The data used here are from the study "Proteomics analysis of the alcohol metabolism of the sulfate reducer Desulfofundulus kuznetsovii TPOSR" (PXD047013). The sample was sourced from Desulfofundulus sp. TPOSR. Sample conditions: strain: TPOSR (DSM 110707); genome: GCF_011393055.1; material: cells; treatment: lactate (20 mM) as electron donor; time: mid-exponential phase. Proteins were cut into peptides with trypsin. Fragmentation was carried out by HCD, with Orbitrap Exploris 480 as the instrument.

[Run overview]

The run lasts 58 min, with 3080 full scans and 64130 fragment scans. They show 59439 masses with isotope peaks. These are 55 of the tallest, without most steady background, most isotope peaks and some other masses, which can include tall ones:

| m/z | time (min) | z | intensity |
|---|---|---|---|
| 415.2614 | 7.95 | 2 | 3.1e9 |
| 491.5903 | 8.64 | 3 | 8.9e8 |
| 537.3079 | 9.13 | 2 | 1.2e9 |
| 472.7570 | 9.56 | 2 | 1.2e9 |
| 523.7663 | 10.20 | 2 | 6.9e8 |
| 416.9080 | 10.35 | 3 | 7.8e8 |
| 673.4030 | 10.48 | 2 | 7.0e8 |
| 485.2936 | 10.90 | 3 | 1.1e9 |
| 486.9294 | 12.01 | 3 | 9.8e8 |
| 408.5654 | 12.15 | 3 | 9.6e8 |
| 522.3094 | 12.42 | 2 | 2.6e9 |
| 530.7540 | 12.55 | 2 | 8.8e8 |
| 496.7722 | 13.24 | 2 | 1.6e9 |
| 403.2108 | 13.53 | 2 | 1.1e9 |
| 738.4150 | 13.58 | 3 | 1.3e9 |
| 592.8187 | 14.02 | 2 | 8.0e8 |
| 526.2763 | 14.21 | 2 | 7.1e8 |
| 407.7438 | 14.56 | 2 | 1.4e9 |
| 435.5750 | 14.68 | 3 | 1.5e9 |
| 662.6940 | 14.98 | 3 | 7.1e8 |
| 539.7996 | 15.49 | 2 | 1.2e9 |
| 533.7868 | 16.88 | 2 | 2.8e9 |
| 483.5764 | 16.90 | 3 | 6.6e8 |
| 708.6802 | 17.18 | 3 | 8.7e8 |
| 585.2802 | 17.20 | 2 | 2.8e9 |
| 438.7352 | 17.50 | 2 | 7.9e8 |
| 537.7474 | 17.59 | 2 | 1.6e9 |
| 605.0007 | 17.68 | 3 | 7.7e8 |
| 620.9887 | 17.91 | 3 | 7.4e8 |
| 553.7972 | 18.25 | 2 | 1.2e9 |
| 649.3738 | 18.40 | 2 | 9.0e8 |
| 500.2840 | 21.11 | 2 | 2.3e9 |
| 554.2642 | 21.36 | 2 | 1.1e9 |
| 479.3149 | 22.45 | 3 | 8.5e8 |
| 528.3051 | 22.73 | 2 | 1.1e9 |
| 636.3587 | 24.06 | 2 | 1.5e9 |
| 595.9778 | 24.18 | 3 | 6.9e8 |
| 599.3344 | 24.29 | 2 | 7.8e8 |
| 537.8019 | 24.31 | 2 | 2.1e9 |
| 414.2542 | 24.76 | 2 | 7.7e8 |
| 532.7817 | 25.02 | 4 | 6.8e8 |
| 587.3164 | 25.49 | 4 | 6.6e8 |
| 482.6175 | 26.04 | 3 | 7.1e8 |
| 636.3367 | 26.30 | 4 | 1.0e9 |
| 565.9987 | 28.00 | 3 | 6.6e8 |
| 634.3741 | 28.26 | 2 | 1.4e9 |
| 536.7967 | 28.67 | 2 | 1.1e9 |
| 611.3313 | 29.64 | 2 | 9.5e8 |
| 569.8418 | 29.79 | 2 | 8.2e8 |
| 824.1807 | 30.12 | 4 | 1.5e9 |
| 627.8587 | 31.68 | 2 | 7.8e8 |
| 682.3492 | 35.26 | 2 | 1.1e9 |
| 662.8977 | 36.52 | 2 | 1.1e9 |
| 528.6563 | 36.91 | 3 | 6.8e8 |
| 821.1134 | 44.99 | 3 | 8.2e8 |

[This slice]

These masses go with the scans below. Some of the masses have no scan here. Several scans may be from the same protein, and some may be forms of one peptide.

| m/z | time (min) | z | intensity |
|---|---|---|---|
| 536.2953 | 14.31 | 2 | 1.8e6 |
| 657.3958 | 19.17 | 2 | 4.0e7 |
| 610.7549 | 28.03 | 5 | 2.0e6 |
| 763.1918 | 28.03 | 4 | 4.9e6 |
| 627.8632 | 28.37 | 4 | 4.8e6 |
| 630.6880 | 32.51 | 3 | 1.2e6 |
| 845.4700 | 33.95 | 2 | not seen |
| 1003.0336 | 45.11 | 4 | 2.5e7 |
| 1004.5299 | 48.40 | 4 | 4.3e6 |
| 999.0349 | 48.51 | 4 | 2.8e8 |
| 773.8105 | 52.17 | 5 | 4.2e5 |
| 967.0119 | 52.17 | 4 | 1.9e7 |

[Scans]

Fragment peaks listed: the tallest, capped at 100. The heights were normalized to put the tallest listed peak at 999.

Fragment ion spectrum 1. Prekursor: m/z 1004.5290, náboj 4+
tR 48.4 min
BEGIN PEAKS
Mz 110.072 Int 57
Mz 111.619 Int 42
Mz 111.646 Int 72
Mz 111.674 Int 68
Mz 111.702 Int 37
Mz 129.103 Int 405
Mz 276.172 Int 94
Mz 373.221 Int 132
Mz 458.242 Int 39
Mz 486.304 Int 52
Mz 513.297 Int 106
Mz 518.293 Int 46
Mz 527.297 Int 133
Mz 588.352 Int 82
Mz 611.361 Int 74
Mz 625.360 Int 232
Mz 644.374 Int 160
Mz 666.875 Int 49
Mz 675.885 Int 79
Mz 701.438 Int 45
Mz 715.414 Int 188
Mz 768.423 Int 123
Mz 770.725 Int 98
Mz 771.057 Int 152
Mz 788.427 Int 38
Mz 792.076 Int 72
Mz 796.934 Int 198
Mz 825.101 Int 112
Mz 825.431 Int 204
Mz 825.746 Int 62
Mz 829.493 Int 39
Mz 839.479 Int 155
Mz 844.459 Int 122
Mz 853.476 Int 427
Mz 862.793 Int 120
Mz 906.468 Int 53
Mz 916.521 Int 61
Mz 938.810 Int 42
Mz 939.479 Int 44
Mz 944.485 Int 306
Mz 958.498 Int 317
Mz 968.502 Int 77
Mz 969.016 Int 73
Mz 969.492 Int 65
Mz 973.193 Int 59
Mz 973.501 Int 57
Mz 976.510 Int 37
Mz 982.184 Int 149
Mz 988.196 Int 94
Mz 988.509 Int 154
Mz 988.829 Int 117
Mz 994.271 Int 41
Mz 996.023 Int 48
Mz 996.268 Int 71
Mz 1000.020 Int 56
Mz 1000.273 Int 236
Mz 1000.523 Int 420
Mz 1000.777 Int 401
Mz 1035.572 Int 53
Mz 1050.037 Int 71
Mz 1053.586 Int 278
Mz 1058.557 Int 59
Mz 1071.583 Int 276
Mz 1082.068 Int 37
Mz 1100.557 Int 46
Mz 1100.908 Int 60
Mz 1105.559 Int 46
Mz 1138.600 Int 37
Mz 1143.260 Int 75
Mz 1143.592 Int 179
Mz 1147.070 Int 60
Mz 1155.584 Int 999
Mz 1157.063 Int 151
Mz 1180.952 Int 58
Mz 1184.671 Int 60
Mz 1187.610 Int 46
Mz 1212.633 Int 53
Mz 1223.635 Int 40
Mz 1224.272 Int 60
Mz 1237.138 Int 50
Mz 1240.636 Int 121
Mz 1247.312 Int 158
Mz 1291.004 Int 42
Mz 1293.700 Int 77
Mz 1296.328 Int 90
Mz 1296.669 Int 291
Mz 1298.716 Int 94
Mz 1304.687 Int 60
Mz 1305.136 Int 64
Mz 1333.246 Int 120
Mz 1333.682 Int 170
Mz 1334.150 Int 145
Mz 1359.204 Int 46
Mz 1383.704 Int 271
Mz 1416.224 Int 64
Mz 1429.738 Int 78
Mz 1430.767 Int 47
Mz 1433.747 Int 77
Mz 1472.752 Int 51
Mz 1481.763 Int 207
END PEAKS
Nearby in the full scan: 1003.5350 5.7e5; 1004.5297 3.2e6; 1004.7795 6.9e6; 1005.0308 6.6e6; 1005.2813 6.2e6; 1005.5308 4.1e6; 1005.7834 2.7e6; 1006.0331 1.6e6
Peaks accounted for:
ion	m/z
y3	373.221
y4	486.304
y6	644.374
y7	715.414
y8	844.459
y9	958.498
y10	1071.583
y34^3+	1223.635
y36^3+	1296.328
b2	276.172
b19^2+	1058.557
b27^2+	1472.752
b27^3+	982.184
b30^3+	1100.908
b32^3+	1143.592
b35^3+	1247.312
y10-18	1053.586
y10-18^2+	527.297
b18-17^2+	968.502
b19-17^2+	1050.037
prec-18^4+	1000.020
prec-17^4+	1000.273
internal-NVLM	458.242
immonium H	110.072
prec-17^4+ 13C	1000.523
prec-17^4+ 13C2	1000.777
y36^3+ 13C	1296.669
Potential peptides:
- KFADILKNHPVTGQGLPNYGTNVLMNVINEAGTLPTR with a sodium ion in place of a proton (+21.982 Da) (unlocalised) 40%
Protein: a variant or close relative of Aldehyde:ferredoxin oxidoreductase (SAMN02745219_01163, A0A1M6EA57, Desulfofundulus thermosubterraneus), if the peptide is right

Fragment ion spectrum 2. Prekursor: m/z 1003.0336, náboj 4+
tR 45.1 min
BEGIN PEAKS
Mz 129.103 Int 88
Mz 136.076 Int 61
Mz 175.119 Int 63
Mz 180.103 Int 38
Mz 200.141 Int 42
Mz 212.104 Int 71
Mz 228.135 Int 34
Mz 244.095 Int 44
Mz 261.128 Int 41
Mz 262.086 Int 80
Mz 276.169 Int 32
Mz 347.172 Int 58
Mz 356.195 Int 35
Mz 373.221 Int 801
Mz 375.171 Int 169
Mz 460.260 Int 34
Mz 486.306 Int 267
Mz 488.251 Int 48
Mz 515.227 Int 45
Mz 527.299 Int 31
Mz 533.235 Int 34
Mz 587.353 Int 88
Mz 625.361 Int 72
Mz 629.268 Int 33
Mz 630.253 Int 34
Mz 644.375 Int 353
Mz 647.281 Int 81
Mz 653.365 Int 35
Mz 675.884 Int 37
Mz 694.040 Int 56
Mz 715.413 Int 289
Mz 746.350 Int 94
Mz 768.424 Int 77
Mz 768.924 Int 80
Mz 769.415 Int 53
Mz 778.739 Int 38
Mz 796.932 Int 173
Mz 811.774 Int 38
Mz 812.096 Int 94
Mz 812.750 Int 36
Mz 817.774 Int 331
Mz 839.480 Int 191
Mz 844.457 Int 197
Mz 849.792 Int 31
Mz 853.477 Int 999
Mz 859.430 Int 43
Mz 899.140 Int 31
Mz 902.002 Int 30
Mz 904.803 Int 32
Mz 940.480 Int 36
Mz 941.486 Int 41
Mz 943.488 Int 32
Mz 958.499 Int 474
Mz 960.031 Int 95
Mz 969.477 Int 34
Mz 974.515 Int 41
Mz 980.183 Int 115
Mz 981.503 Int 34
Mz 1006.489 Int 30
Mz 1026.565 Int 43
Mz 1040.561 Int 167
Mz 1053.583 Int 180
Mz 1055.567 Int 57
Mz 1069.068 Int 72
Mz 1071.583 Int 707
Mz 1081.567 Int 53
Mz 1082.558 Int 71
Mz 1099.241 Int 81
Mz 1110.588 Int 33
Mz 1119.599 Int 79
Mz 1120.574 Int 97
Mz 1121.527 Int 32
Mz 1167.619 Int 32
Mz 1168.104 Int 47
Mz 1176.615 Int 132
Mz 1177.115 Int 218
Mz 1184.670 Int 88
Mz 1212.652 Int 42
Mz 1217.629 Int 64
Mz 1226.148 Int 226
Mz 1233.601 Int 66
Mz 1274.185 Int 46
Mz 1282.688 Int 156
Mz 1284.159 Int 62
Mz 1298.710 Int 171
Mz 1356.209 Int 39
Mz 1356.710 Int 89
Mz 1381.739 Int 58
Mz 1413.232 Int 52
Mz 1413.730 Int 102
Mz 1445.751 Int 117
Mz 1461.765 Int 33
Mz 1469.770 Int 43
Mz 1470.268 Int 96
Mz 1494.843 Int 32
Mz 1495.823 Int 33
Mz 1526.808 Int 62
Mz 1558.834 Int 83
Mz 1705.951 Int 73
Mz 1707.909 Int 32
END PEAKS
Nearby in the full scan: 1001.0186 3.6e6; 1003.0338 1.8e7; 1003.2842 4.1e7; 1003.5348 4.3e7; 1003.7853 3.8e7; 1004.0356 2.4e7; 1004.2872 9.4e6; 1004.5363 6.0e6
Peaks accounted for:
ion	m/z
y1	175.119
y3	373.221
y4	486.306
y5	587.353
y6	644.375
y7	715.413
y8	844.457
y9	958.499
y10	1071.583
b2	276.169
b27^2+	1469.770
b27^3+	980.183
y3-17	356.195
y9-18	940.480
y13-18	1413.730
y14-18	1526.808
internal-PNY	375.171
internal-LPNY	488.251
internal-PNYGT	533.235
internal-PNYGTN	647.281
immonium Y	136.076
y9-18 13C	941.486
b27^2+ 13C	1470.268
Potential peptides:
- KFADILKNHPVTGQGLPNYGTNVLM[Oxidation]NVINEAGTLPTR 90%
Protein: a variant or close relative of Aldehyde:ferredoxin oxidoreductase (SAMN02745219_01163, A0A1M6EA57, Desulfofundulus thermosubterraneus)

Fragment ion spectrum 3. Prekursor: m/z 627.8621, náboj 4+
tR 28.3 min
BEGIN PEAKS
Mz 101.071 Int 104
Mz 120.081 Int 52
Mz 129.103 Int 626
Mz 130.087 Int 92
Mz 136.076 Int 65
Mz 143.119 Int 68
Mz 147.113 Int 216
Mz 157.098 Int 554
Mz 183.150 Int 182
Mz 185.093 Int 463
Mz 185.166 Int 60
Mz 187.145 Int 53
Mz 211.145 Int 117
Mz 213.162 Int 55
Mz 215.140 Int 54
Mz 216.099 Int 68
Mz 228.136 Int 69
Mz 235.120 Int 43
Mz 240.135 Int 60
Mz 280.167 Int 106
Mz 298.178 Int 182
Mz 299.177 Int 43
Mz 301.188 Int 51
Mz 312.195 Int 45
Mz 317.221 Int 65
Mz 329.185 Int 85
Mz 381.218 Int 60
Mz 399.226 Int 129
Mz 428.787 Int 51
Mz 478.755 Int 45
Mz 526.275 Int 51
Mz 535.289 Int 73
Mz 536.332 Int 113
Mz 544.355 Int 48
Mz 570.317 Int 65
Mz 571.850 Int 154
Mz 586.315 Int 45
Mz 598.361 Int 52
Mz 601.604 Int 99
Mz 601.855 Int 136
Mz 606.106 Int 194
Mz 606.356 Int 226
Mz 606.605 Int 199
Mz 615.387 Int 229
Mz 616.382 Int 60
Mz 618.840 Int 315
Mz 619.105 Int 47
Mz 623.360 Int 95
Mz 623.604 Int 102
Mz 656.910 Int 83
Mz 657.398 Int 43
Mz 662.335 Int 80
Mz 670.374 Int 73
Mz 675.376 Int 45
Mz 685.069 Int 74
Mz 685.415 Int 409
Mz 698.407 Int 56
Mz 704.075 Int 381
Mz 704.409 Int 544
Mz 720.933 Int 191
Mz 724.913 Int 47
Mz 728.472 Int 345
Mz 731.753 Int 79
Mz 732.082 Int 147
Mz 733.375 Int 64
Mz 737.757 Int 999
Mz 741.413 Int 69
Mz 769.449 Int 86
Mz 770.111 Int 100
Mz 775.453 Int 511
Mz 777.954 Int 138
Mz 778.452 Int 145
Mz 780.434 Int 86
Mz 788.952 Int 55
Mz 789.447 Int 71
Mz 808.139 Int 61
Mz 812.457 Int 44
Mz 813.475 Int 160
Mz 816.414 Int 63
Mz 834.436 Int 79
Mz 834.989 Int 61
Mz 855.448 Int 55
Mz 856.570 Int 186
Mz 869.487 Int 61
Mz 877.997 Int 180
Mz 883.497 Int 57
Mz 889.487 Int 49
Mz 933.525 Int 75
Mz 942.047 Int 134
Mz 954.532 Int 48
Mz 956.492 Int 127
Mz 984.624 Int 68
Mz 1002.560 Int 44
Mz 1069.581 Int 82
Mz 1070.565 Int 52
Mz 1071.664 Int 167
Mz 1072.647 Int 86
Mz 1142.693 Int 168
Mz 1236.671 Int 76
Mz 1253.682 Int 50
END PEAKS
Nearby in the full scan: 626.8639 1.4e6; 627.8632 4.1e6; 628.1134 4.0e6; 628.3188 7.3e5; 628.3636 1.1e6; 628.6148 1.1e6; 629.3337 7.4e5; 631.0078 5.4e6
Peaks accounted for:
ion	m/z
y1	147.113
y3	317.221
y5	544.355
y6	615.387
y7	728.472
y8	856.570
y8^2+	428.787
y9	984.624
y10	1071.664
y10^2+	536.332
y11	1142.693
y11^2+	571.850
y13^2+	656.910
y14^2+	685.415
y15^2+	720.933
y16^2+	777.954
y17^2+	813.475
y18^2+	877.997
y19^2+	942.047
y21^3+	685.069
y22^3+	704.075
y23^3+	737.757
y24^3+	775.453
y25^4+	606.106
b2	185.093
b3	298.178
b4	399.226
b9	883.497
b10	954.532
b12^2+	570.317
y1-18	129.103
y1-17	130.087
y6-17	598.361
y16-17^2+	769.449
y18-17^2+	869.487
y19-17^2+	933.525
b3-18	280.167
b4-18	381.218
b11-17^2+	526.275
a2	157.098
prec-18^4+	623.360
prec-17^4+	623.604
internal-PL-28	183.150
internal-LT-28	187.145
internal-PL	211.145
internal-LT	215.140
internal-SQ	216.099
internal-NL	228.136
internal-PLT	312.195
internal-KEA	329.185
immonium Q	101.071
y25^4+ 13C	606.356
y25^4+ 13C2	606.605
y22^3+ 13C	704.409
y16^2+ 13C	778.452
Potential peptides:
- SPLTGGIKEANAGGIASQKLANLGIK 99%
Protein: Aldehyde:ferredoxin oxidoreductase (SAMN02745219_01163, A0A1M6EA57, Desulfofundulus thermosubterraneus)

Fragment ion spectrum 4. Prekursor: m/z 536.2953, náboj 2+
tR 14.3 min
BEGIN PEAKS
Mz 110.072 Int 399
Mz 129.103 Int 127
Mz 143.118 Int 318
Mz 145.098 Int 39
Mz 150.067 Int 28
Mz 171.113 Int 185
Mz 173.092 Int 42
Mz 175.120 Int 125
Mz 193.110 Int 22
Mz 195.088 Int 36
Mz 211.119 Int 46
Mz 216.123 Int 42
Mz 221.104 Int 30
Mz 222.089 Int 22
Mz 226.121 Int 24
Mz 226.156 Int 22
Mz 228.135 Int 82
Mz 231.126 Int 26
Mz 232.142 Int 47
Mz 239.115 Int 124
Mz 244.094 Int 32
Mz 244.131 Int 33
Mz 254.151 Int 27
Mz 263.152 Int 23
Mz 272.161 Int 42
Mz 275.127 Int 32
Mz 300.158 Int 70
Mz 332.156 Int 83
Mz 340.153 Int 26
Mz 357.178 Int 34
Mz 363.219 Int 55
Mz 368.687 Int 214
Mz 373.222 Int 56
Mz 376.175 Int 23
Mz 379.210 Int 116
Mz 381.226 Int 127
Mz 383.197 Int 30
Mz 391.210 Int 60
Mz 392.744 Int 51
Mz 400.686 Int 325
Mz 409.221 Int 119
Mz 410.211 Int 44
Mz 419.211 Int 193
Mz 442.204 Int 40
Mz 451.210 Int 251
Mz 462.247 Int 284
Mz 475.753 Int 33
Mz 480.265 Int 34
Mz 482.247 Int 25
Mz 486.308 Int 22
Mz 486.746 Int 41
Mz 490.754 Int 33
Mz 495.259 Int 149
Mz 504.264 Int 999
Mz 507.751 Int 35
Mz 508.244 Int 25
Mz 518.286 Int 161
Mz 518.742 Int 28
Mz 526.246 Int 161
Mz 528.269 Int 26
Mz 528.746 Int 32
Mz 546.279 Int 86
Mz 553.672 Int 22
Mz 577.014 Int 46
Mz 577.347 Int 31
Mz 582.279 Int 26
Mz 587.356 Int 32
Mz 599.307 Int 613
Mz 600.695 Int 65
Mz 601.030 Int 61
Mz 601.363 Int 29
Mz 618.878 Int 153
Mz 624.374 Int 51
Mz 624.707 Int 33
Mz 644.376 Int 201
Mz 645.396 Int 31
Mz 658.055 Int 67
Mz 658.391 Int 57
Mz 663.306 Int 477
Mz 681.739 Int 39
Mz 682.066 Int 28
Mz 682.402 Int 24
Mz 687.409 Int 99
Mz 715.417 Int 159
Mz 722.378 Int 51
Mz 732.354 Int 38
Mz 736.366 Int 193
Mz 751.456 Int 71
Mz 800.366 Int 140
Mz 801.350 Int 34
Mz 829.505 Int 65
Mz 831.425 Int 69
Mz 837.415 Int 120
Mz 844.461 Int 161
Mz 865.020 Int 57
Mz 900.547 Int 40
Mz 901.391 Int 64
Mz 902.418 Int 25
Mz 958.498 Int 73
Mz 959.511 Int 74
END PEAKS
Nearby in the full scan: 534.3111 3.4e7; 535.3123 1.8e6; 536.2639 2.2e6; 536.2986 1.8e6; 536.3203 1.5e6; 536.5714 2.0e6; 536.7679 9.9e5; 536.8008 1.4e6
Against scan 2, the neutral mass is about 2937.53 Da lighter. The peaks in common include scan 2's y1, y3, y4, y5, y6, y7, y8 and y9.
Peaks accounted for:
ion	m/z
y1	175.120
y3	373.222
y4	486.308
y5	587.356
y6	644.376
y7	715.417
y8	844.461
y9	958.498
b2	228.135
b3	357.178
b3-17	340.153
b4-18	410.211
Potential peptides:
- INEAGTLPTR 90%
Protein: a variant or close relative of Aldehyde:ferredoxin oxidoreductase (SAMN02745219_01163, A0A1M6EA57, Desulfofundulus thermosubterraneus)

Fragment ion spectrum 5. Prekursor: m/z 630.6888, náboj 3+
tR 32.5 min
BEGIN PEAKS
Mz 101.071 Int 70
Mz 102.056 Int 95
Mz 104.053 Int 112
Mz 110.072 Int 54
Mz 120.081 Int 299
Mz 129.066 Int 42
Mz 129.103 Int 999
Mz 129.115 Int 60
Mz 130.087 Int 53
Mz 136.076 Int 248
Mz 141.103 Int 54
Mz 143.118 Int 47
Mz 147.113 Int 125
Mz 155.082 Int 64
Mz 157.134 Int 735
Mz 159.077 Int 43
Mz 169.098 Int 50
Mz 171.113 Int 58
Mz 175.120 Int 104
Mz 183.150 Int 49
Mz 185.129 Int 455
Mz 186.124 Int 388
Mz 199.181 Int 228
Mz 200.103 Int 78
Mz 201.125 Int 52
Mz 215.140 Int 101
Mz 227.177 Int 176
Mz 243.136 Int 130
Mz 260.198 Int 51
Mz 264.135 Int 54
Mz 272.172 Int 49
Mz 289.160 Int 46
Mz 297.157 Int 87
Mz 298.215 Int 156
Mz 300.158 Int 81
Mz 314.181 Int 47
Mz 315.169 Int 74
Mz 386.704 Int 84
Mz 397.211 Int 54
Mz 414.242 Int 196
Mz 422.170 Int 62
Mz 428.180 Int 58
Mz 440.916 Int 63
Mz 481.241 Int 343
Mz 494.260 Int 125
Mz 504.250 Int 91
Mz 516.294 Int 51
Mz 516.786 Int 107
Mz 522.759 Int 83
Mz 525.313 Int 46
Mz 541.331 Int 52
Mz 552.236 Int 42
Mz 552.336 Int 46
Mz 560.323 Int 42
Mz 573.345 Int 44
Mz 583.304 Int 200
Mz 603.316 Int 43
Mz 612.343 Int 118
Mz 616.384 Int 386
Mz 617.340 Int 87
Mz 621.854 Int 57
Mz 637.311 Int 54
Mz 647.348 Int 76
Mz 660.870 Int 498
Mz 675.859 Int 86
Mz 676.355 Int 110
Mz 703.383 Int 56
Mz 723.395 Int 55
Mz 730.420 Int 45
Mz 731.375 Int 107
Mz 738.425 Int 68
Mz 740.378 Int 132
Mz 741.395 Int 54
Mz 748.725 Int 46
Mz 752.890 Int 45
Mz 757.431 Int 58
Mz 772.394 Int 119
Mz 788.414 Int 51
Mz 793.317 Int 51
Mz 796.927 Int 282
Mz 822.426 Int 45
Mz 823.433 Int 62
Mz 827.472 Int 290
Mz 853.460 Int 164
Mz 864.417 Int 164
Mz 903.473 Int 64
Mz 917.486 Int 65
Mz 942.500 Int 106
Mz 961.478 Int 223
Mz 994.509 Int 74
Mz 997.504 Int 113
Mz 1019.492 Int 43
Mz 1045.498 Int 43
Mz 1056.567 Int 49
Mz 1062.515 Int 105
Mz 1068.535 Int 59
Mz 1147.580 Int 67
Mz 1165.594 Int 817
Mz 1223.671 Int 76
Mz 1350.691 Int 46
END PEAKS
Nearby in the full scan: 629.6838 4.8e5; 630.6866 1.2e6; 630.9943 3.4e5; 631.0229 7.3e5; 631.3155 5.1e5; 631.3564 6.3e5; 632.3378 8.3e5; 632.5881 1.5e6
Peaks accounted for:
ion	m/z
y1	147.113
y2	260.198
y5	738.425
y6	853.460
y8	997.504
y9	1068.535
y10	1165.594
y10^2+	583.304
y11^2+	647.348
y12	1350.691
y12^2+	675.859
y13^2+	740.378
y14^2+	796.927
b2	185.129
b3	298.215
y1-18	129.103
y1-17	130.087
y10-18	1147.580
y13-18^2+	731.375
y14-17^2+	788.414
a2	157.134
internal-EGK-18	297.157
internal-LEG	300.158
internal-EGK	315.169
internal-PAGSD	428.180
immonium E	102.056
immonium Y	136.076
y12^2+ 13C	676.355
Potential peptides:
- AIILEGKPAGSDW[Oxidation]YLLK 60%
Protein: Aldehyde:ferredoxin oxidoreductase (SAMN02745219_01163, A0A1M6EA57, Desulfofundulus thermosubterraneus), if the peptide is right

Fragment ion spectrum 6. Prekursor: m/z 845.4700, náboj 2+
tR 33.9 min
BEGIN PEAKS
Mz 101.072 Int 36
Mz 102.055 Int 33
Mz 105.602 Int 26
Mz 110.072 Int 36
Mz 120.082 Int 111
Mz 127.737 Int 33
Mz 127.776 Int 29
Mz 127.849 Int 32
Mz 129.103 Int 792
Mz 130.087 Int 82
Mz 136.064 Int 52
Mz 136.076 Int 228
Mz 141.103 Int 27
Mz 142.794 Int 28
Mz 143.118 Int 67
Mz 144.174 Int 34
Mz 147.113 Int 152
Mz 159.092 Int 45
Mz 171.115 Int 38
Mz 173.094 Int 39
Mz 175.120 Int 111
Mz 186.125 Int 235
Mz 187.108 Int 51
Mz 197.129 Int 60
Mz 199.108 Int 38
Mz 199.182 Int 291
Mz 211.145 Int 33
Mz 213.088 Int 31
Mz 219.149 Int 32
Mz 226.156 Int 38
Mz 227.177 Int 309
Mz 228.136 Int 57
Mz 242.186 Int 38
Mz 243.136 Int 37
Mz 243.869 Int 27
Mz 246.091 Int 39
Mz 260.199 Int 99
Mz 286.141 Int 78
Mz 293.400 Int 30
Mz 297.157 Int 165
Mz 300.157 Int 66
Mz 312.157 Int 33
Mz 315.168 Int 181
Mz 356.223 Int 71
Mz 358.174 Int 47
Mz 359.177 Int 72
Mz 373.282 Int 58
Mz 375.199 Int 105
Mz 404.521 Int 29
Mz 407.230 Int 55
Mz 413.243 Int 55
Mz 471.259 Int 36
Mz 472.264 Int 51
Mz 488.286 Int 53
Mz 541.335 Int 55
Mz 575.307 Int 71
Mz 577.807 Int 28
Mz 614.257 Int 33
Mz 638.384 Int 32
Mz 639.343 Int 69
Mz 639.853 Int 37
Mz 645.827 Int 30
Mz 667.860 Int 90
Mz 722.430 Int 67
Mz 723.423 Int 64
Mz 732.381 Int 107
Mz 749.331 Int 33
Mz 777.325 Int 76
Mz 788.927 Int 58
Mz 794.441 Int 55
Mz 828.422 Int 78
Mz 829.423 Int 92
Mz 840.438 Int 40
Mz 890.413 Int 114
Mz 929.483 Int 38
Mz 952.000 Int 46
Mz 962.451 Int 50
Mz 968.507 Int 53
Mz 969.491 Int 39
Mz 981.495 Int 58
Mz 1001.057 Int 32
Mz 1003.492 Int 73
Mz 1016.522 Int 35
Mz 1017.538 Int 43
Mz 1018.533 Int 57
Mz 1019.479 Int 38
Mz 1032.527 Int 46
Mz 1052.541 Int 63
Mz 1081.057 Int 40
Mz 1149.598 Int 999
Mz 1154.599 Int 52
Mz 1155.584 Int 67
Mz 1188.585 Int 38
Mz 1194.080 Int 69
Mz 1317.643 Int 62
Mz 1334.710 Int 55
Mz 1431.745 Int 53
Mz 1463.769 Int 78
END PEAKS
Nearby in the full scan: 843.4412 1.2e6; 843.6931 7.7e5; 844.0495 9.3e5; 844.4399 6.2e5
Peaks accounted for:
ion	m/z
y1	147.113
y2	260.199
y3	373.282
y5	722.430
y8	981.495
y9	1052.541
y10	1149.598
y10^2+	575.307
y11^2+	639.343
y12	1334.710
y12^2+	667.860
y13	1463.769
y13^2+	732.381
y14^2+	788.927
b2	227.177
b3	356.223
b4	413.243
b5	541.335
b6	638.384
b10	968.507
b11	1154.599
b11^2+	577.807
b12	1317.643
y1-18	129.103
y1-17	130.087
y2-18	242.186
a2	199.182
internal-GK	186.125
internal-KP	226.156
internal-LE	243.136
internal-EGK-18	297.157
internal-LEG	300.157
internal-EGK	315.168
internal-PAGSDW	614.257
immonium E	102.055
immonium Y	136.076
immonium W	159.092
Potential peptides:
- ILEGKPAGSDWYLLK 99%
Protein: Aldehyde:ferredoxin oxidoreductase (SAMN02745219_01163, A0A1M6EA57, Desulfofundulus thermosubterraneus)

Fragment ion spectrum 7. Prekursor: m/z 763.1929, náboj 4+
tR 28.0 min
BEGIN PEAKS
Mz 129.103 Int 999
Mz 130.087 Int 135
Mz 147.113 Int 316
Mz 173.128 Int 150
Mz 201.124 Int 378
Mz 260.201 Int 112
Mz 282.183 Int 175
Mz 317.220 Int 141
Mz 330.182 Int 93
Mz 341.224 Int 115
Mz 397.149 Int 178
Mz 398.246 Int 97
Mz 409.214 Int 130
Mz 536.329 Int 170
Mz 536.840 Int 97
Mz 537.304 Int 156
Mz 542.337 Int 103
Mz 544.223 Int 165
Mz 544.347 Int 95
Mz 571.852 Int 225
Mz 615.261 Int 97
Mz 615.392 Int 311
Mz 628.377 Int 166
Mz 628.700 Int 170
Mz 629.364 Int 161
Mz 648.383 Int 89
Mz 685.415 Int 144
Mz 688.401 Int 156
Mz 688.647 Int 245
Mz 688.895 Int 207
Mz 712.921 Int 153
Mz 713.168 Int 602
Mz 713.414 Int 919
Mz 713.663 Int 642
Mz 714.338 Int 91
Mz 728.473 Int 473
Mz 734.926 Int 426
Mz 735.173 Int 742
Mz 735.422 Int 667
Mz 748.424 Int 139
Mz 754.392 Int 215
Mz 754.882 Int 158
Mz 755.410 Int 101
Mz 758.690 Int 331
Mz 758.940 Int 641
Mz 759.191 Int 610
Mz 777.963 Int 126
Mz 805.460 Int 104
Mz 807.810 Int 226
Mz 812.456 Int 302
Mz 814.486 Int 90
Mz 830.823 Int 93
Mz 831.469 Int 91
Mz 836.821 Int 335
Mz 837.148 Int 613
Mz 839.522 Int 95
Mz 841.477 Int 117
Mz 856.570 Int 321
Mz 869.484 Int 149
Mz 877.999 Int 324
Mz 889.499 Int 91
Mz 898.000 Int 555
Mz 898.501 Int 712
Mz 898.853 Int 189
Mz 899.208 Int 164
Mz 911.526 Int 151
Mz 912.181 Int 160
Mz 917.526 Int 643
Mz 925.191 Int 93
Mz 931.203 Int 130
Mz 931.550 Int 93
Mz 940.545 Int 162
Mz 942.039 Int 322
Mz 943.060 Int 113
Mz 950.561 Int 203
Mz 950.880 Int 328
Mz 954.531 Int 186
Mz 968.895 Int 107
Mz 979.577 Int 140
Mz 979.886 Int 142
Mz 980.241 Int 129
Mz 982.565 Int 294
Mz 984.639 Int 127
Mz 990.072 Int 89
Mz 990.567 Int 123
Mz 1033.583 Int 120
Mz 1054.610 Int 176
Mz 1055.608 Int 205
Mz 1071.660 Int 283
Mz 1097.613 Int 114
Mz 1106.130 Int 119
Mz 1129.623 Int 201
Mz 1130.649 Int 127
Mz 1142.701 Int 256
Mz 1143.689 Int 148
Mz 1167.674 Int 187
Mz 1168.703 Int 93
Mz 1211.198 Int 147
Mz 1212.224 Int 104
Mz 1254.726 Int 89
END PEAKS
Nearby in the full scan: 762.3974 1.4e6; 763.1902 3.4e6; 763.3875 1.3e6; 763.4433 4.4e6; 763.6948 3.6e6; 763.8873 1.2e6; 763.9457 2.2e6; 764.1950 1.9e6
Compared with scan 3, this peptide measures about 541.32 Da heavier. The peaks in common include scan 3's y10, y10^2+, y11, y11^2+, y14^2+, y16^2+, y18^2+ and y19^2+. Moved by the same mass: scan 3's b4 to 940.545 (b10 here).
Peaks accounted for:
ion	m/z
y1	147.113
y2	260.201
y3	317.220
y5	544.347
y6	615.392
y7	728.473
y8	856.570
y9	984.639
y10	1071.660
y10^2+	536.329
y11	1142.701
y11^2+	571.852
y14^2+	685.415
y16^2+	777.963
y18^2+	877.999
y19^2+	942.039
y19^3+	628.377
y22^2+	1055.608
y23^2+	1106.130
y25^2+	1211.198
y25^3+	807.810
y26^2+	1254.726
y26^3+	836.821
y28^3+	898.501
y29^3+	917.526
y29^4+	688.401
y30^3+	950.561
y30^4+	713.168
y31^3+	979.577
y31^4+	734.926
b2	201.124
b6	542.337
b7	629.364
b10	940.545
b12	1054.610
b13	1167.674
b14^2+	648.383
b15^2+	712.921
b16^2+	748.424
b17^2+	805.460
b17^3+	537.304
b19^2+	869.484
b20^2+	898.000
b21^2+	954.531
b23^2+	1033.583
b24^2+	1097.613
b26^3+	812.456
y1-18	129.103
y1-17	130.087
y8-17	839.522
y20-17^2+	990.072
b3-18	282.183
b20-17^2+	889.499
a2	173.128
prec-18^4+	758.690
prec-17^4+	758.940
internal-GGKS	330.182
internal-NLGI	398.246
y29^4+ 13C	688.647
y29^4+ 13C2	688.895
y30^4+ 13C	713.414
y30^4+ 13C2	713.663
y31^4+ 13C	735.173
y31^4+ 13C2	735.422
prec-17^4+ 13C	759.191
y26^3+ 13C	837.148
y20-17^2+ 13C	990.567
Potential peptides:
- LSVGGKSPLTGGIKEANAGGIASQKLANLGIK 99%
Protein: Aldehyde:ferredoxin oxidoreductase (SAMN02745219_01163, A0A1M6EA57, Desulfofundulus thermosubterraneus)

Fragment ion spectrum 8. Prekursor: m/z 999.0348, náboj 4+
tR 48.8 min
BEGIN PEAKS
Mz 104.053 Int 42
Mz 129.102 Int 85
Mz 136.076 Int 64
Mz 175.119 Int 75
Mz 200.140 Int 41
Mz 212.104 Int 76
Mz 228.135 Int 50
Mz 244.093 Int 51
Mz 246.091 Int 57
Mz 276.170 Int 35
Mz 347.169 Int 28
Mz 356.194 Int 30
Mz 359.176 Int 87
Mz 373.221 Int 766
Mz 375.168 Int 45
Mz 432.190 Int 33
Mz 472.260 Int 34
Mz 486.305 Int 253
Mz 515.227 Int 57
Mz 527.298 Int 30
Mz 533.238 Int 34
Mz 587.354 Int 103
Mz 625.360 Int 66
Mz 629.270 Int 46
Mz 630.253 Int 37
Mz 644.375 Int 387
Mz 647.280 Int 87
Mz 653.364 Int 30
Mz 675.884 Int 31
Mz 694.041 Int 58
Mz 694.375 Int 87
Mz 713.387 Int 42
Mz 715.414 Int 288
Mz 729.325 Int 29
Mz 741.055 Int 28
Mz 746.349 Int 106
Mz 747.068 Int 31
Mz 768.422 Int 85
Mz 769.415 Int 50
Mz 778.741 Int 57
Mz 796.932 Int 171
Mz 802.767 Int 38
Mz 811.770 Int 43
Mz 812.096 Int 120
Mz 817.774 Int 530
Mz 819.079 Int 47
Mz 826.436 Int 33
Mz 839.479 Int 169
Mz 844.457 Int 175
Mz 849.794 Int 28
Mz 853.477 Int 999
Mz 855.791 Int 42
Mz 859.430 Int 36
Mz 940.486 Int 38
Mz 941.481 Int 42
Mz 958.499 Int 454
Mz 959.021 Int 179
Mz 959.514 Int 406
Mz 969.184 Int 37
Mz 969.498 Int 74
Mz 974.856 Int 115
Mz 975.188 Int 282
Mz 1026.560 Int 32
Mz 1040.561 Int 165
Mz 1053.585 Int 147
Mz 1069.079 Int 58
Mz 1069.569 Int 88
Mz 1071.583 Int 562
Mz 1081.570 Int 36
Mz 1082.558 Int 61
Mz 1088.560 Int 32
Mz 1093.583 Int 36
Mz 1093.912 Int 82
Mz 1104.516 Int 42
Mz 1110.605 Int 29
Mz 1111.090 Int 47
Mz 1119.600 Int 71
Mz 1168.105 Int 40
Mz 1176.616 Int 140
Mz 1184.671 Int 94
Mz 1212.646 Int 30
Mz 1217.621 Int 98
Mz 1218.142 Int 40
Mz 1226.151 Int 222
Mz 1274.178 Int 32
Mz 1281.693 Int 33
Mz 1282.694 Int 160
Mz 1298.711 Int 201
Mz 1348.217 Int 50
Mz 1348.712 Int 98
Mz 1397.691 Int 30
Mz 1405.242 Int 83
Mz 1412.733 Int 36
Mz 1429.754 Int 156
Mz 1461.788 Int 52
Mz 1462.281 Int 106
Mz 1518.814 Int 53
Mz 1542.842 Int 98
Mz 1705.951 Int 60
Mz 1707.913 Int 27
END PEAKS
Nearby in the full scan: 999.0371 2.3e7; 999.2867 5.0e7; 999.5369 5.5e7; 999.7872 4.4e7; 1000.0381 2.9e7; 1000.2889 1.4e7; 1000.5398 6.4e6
Against scan 2, the neutral mass is about 16.00 Da lighter. The peaks in common include that scan's y3, y4, y5, y6, y7, y8, y9 and y10. Shifted by that mass, divided by the ion's charge: scan 2's b27^3+ to 974.856.
Peaks accounted for:
ion	m/z
y1	175.119
y3	373.221
y4	486.305
y5	587.354
y6	644.375
y7	715.414
y8	844.457
y9	958.499
y10	1071.583
b2	276.170
b27^3+	974.856
b30^3+	1093.583
y3-17	356.194
y9-18	940.486
y9-17	941.481
internal-LMN	359.176
internal-PNY	375.168
internal-PNYG	432.190
internal-PNYGT	533.238
internal-PNYGTN	647.280
immonium M	104.053
immonium Y	136.076
b27^3+ 13C	975.188
b30^3+ 13C	1093.912
Potential peptides:
- KFADILKNHPVTGQGLPNYGTNVLMNVINEAGTLPTR 90%
Protein: a variant or close relative of Aldehyde:ferredoxin oxidoreductase (SAMN02745219_01163, A0A1M6EA57, Desulfofundulus thermosubterraneus)

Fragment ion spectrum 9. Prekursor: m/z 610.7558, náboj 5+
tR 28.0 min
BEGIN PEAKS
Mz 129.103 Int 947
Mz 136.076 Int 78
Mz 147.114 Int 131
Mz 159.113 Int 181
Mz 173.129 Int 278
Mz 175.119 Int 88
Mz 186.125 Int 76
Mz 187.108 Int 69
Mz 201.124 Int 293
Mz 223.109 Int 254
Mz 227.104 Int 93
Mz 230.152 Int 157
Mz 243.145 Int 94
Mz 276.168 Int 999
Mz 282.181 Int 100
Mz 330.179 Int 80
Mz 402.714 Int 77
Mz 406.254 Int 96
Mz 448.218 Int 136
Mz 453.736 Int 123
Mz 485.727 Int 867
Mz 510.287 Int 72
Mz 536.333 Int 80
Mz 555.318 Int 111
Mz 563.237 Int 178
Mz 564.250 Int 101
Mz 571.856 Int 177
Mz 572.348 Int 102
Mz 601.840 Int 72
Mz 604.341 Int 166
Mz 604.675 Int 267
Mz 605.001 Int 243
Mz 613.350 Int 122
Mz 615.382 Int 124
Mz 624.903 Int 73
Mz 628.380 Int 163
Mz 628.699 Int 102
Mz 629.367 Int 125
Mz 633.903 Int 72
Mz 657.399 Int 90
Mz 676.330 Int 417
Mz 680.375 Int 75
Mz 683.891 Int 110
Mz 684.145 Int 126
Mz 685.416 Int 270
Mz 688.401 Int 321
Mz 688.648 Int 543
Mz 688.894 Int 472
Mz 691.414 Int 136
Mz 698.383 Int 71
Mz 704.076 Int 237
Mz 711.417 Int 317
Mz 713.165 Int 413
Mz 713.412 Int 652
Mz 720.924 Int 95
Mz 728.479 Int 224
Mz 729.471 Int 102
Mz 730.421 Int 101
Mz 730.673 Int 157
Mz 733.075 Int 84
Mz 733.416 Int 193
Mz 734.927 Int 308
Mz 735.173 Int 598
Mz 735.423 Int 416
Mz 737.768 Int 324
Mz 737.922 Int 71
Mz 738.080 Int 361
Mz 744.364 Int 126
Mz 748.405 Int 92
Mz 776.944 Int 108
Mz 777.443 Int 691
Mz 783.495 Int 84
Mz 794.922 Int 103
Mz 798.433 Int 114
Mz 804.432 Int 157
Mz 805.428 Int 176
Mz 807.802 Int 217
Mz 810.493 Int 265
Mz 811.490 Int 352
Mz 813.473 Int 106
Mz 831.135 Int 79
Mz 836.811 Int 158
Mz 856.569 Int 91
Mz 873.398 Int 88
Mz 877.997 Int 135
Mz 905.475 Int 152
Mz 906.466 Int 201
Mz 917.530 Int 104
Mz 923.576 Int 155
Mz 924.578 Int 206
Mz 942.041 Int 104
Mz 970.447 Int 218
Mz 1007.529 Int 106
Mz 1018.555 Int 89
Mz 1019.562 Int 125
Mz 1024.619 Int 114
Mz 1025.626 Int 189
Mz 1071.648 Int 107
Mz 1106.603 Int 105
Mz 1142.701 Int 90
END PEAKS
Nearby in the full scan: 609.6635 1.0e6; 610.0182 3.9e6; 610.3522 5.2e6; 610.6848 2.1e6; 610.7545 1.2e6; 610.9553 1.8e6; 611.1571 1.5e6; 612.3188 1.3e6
Same neutral mass as scan 7, at another charge and at about the same time. Recurring here: scan 7's y11, y11^2+, y14^2+, y18^2+, y19^2+, y25^3+, y26^3+ and y29^3+.
Peaks accounted for:
ion	m/z
y1	147.114
y3^2+	159.113
y6	615.382
y7	728.479
y8	856.569
y10	1071.648
y10^2+	536.333
y11	1142.701
y11^2+	571.856
y12^2+	628.380
y14^2+	685.416
y15^2+	720.924
y17^2+	813.473
y18^2+	877.997
y19^2+	942.041
y22^3+	704.076
y23^3+	737.768
y25^3+	807.802
y26^3+	836.811
y29^3+	917.530
b2	201.124
b7	629.367
y1-18	129.103
b3-18	282.181
a2	173.129
Potential peptides:
- LSVGGKSPLTGGIKEANAGGIASQKLANLGIK 99%
Protein: Aldehyde:ferredoxin oxidoreductase (SAMN02745219_01163, A0A1M6EA57, Desulfofundulus thermosubterraneus)
Another precursor seems to contribute: RLGLDGVVLTKLDGDTR, charge 3, m/z 610.02; its peaks: y1 175.119, y2 276.168, y4 448.218, y6 676.330, b7 711.417, b8 810.493, y8 905.475, b9 923.576, y9 1018.555, b10 1024.619

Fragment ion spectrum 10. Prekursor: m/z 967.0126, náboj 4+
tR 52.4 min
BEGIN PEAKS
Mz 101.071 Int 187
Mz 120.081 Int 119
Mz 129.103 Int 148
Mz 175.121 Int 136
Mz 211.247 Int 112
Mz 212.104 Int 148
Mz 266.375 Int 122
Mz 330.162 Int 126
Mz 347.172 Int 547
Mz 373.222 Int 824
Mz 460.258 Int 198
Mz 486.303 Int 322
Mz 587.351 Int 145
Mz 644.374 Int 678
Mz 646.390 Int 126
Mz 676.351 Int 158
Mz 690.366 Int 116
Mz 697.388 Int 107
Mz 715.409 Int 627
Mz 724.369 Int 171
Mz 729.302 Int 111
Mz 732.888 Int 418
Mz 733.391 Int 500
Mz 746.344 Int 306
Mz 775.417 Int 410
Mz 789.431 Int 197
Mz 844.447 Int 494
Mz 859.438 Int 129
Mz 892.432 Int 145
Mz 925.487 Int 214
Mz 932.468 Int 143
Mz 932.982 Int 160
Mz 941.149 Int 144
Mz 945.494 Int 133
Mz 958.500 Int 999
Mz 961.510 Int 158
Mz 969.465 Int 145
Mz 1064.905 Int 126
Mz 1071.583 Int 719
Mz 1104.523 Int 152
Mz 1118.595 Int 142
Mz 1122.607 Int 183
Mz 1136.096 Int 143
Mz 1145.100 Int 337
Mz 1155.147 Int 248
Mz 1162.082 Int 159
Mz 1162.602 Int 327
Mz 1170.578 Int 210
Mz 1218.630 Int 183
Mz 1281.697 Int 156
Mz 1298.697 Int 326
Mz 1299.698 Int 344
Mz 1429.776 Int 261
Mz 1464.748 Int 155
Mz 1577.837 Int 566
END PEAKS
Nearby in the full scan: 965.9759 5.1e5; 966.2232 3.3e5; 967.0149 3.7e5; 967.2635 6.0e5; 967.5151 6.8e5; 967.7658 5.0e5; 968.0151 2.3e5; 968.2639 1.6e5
Against scan 8, the neutral mass is about 128.09 Da lighter. The peaks in common include scan 8's y3, y4, y5, y6, y7, y8, y9 and y10.
Peaks accounted for:
ion	m/z
y1	175.121
y3	373.222
y4	486.303
y5	587.351
y6	644.374
y7	715.409
y8	844.447
y9	958.500
y10	1071.583
y7-18	697.388
b10-17	1118.595
immonium Q	101.071
immonium F	120.081
Potential peptides:
- FADILKNHPVTGQGLPNYGTNVLMNVINEAGTLPTR 90%
Protein: a variant or close relative of Aldehyde:ferredoxin oxidoreductase (SAMN02745219_01163, A0A1M6EA57, Desulfofundulus thermosubterraneus)

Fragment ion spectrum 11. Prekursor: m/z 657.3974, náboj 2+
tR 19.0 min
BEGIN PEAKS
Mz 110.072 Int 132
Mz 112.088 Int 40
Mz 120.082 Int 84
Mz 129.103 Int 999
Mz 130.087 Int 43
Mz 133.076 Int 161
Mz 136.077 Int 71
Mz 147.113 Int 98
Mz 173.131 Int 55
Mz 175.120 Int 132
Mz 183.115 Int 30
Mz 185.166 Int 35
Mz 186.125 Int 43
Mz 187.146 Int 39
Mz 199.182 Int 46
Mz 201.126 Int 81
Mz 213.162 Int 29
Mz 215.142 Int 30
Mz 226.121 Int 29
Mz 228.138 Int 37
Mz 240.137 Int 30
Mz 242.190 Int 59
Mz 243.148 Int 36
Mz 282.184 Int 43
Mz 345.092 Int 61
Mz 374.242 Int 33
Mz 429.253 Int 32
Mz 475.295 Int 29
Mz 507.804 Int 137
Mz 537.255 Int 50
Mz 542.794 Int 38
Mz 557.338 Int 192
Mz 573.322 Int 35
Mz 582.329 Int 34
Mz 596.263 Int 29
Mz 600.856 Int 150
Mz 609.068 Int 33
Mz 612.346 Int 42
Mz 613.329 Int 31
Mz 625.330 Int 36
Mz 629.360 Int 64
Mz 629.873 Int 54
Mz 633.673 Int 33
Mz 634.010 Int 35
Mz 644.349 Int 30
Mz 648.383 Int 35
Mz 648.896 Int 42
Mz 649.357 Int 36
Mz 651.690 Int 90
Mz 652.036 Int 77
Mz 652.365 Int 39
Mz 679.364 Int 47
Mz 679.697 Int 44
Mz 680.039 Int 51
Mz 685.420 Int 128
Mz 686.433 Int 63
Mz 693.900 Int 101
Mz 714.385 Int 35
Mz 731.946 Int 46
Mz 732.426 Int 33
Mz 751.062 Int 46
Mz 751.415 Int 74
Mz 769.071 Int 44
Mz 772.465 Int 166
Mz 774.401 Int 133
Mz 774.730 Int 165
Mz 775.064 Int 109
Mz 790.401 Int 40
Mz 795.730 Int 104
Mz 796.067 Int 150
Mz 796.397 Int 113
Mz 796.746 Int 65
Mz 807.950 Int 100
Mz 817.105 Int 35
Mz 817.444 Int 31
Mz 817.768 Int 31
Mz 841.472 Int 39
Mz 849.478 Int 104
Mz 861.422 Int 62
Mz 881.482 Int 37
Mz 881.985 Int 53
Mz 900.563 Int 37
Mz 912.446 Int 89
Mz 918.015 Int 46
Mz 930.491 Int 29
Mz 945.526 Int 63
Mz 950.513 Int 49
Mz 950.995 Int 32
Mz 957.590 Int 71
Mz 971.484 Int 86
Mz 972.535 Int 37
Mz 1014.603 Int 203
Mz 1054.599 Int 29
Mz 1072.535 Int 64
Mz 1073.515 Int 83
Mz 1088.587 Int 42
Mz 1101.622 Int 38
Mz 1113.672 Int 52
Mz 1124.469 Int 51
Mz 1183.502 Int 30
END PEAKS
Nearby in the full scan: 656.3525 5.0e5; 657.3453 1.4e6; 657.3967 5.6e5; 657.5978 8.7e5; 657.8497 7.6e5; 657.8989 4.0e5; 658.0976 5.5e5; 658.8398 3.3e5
Against scan 7, the neutral mass is about 1735.96 Da lighter. Shared peaks include that scan's b2, b7, b12 and y1.
Peaks accounted for:
ion	m/z
y1	147.113
y4	374.242
y5	475.295
y7	685.420
y8	772.465
y9	900.563
y10	957.590
y11	1014.603
y11^2+	507.804
y12	1113.672
y12^2+	557.338
y13^2+	600.856
b2	201.126
b7	629.360
b12	1054.599
y1-18	129.103
y1-17	130.087
y2-18	242.190
b2-18	183.115
b3-18	282.184
b7-17	612.346
a2	173.131
prec-18^2+	648.383
prec-17^2+	648.896
internal-GGI	228.138
internal-GGK	243.148
Potential peptides:
- LSVGGKSPLTGGIK 99%
Protein: Aldehyde:ferredoxin oxidoreductase (SAMN02745219_01163, A0A1M6EA57, Desulfofundulus thermosubterraneus)

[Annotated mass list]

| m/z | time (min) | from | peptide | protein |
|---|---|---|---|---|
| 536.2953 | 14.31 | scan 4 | INEAGTLPTR | a variant or close relative of Aldehyde:ferredoxin oxidoreductase (A0A1M6EA57) |
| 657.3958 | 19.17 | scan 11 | LSVGGKSPLTGGIK | Aldehyde:ferredoxin oxidoreductase (A0A1M6EA57) |
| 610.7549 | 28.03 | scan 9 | LSVGGKSPLTGGIKEANAGGIASQKLANLGIK | Aldehyde:ferredoxin oxidoreductase (A0A1M6EA57) |
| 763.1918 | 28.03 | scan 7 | LSVGGKSPLTGGIKEANAGGIASQKLANLGIK | Aldehyde:ferredoxin oxidoreductase (A0A1M6EA57) |
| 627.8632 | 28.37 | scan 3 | SPLTGGIKEANAGGIASQKLANLGIK | Aldehyde:ferredoxin oxidoreductase (A0A1M6EA57) |
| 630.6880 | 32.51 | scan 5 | AIILEGKPAGSDW[Oxidation]YLLK (uncertain) | Aldehyde:ferredoxin oxidoreductase (A0A1M6EA57), if the peptide is right |
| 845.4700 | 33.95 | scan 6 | ILEGKPAGSDWYLLK | Aldehyde:ferredoxin oxidoreductase (A0A1M6EA57) |
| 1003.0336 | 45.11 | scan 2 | KFADILKNHPVTGQGLPNYGTNVLM[Oxidation]NVINEAGTLPTR | a variant or close relative of Aldehyde:ferredoxin oxidoreductase (A0A1M6EA57) |
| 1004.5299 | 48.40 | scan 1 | KFADILKNHPVTGQGLPNYGTNVLMNVINEAGTLPTR, carrying a sodium ion in place of a proton (+21.982 Da) at an undetermined site (only a guess) | a variant or close relative of Aldehyde:ferredoxin oxidoreductase (A0A1M6EA57), if the peptide is right |
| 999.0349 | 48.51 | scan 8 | KFADILKNHPVTGQGLPNYGTNVLMNVINEAGTLPTR | a variant or close relative of Aldehyde:ferredoxin oxidoreductase (A0A1M6EA57) |
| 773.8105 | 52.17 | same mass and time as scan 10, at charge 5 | FADILKNHPVTGQGLPNYGTNVLMNVINEAGTLPTR | a variant or close relative of Aldehyde:ferredoxin oxidoreductase (A0A1M6EA57) |
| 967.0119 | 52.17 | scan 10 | FADILKNHPVTGQGLPNYGTNVLMNVINEAGTLPTR | a variant or close relative of Aldehyde:ferredoxin oxidoreductase (A0A1M6EA57) |

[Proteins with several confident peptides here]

- Scans 2, 3, 4, 6, 7, 8, 9, 10 and 11: 7 peptides of Aldehyde:ferredoxin oxidoreductase (SAMN02745219_01163, A0A1M6EA57, Desulfofundulus thermosubterraneus) or of its close relatives. Scans 1 and 5 may belong here too.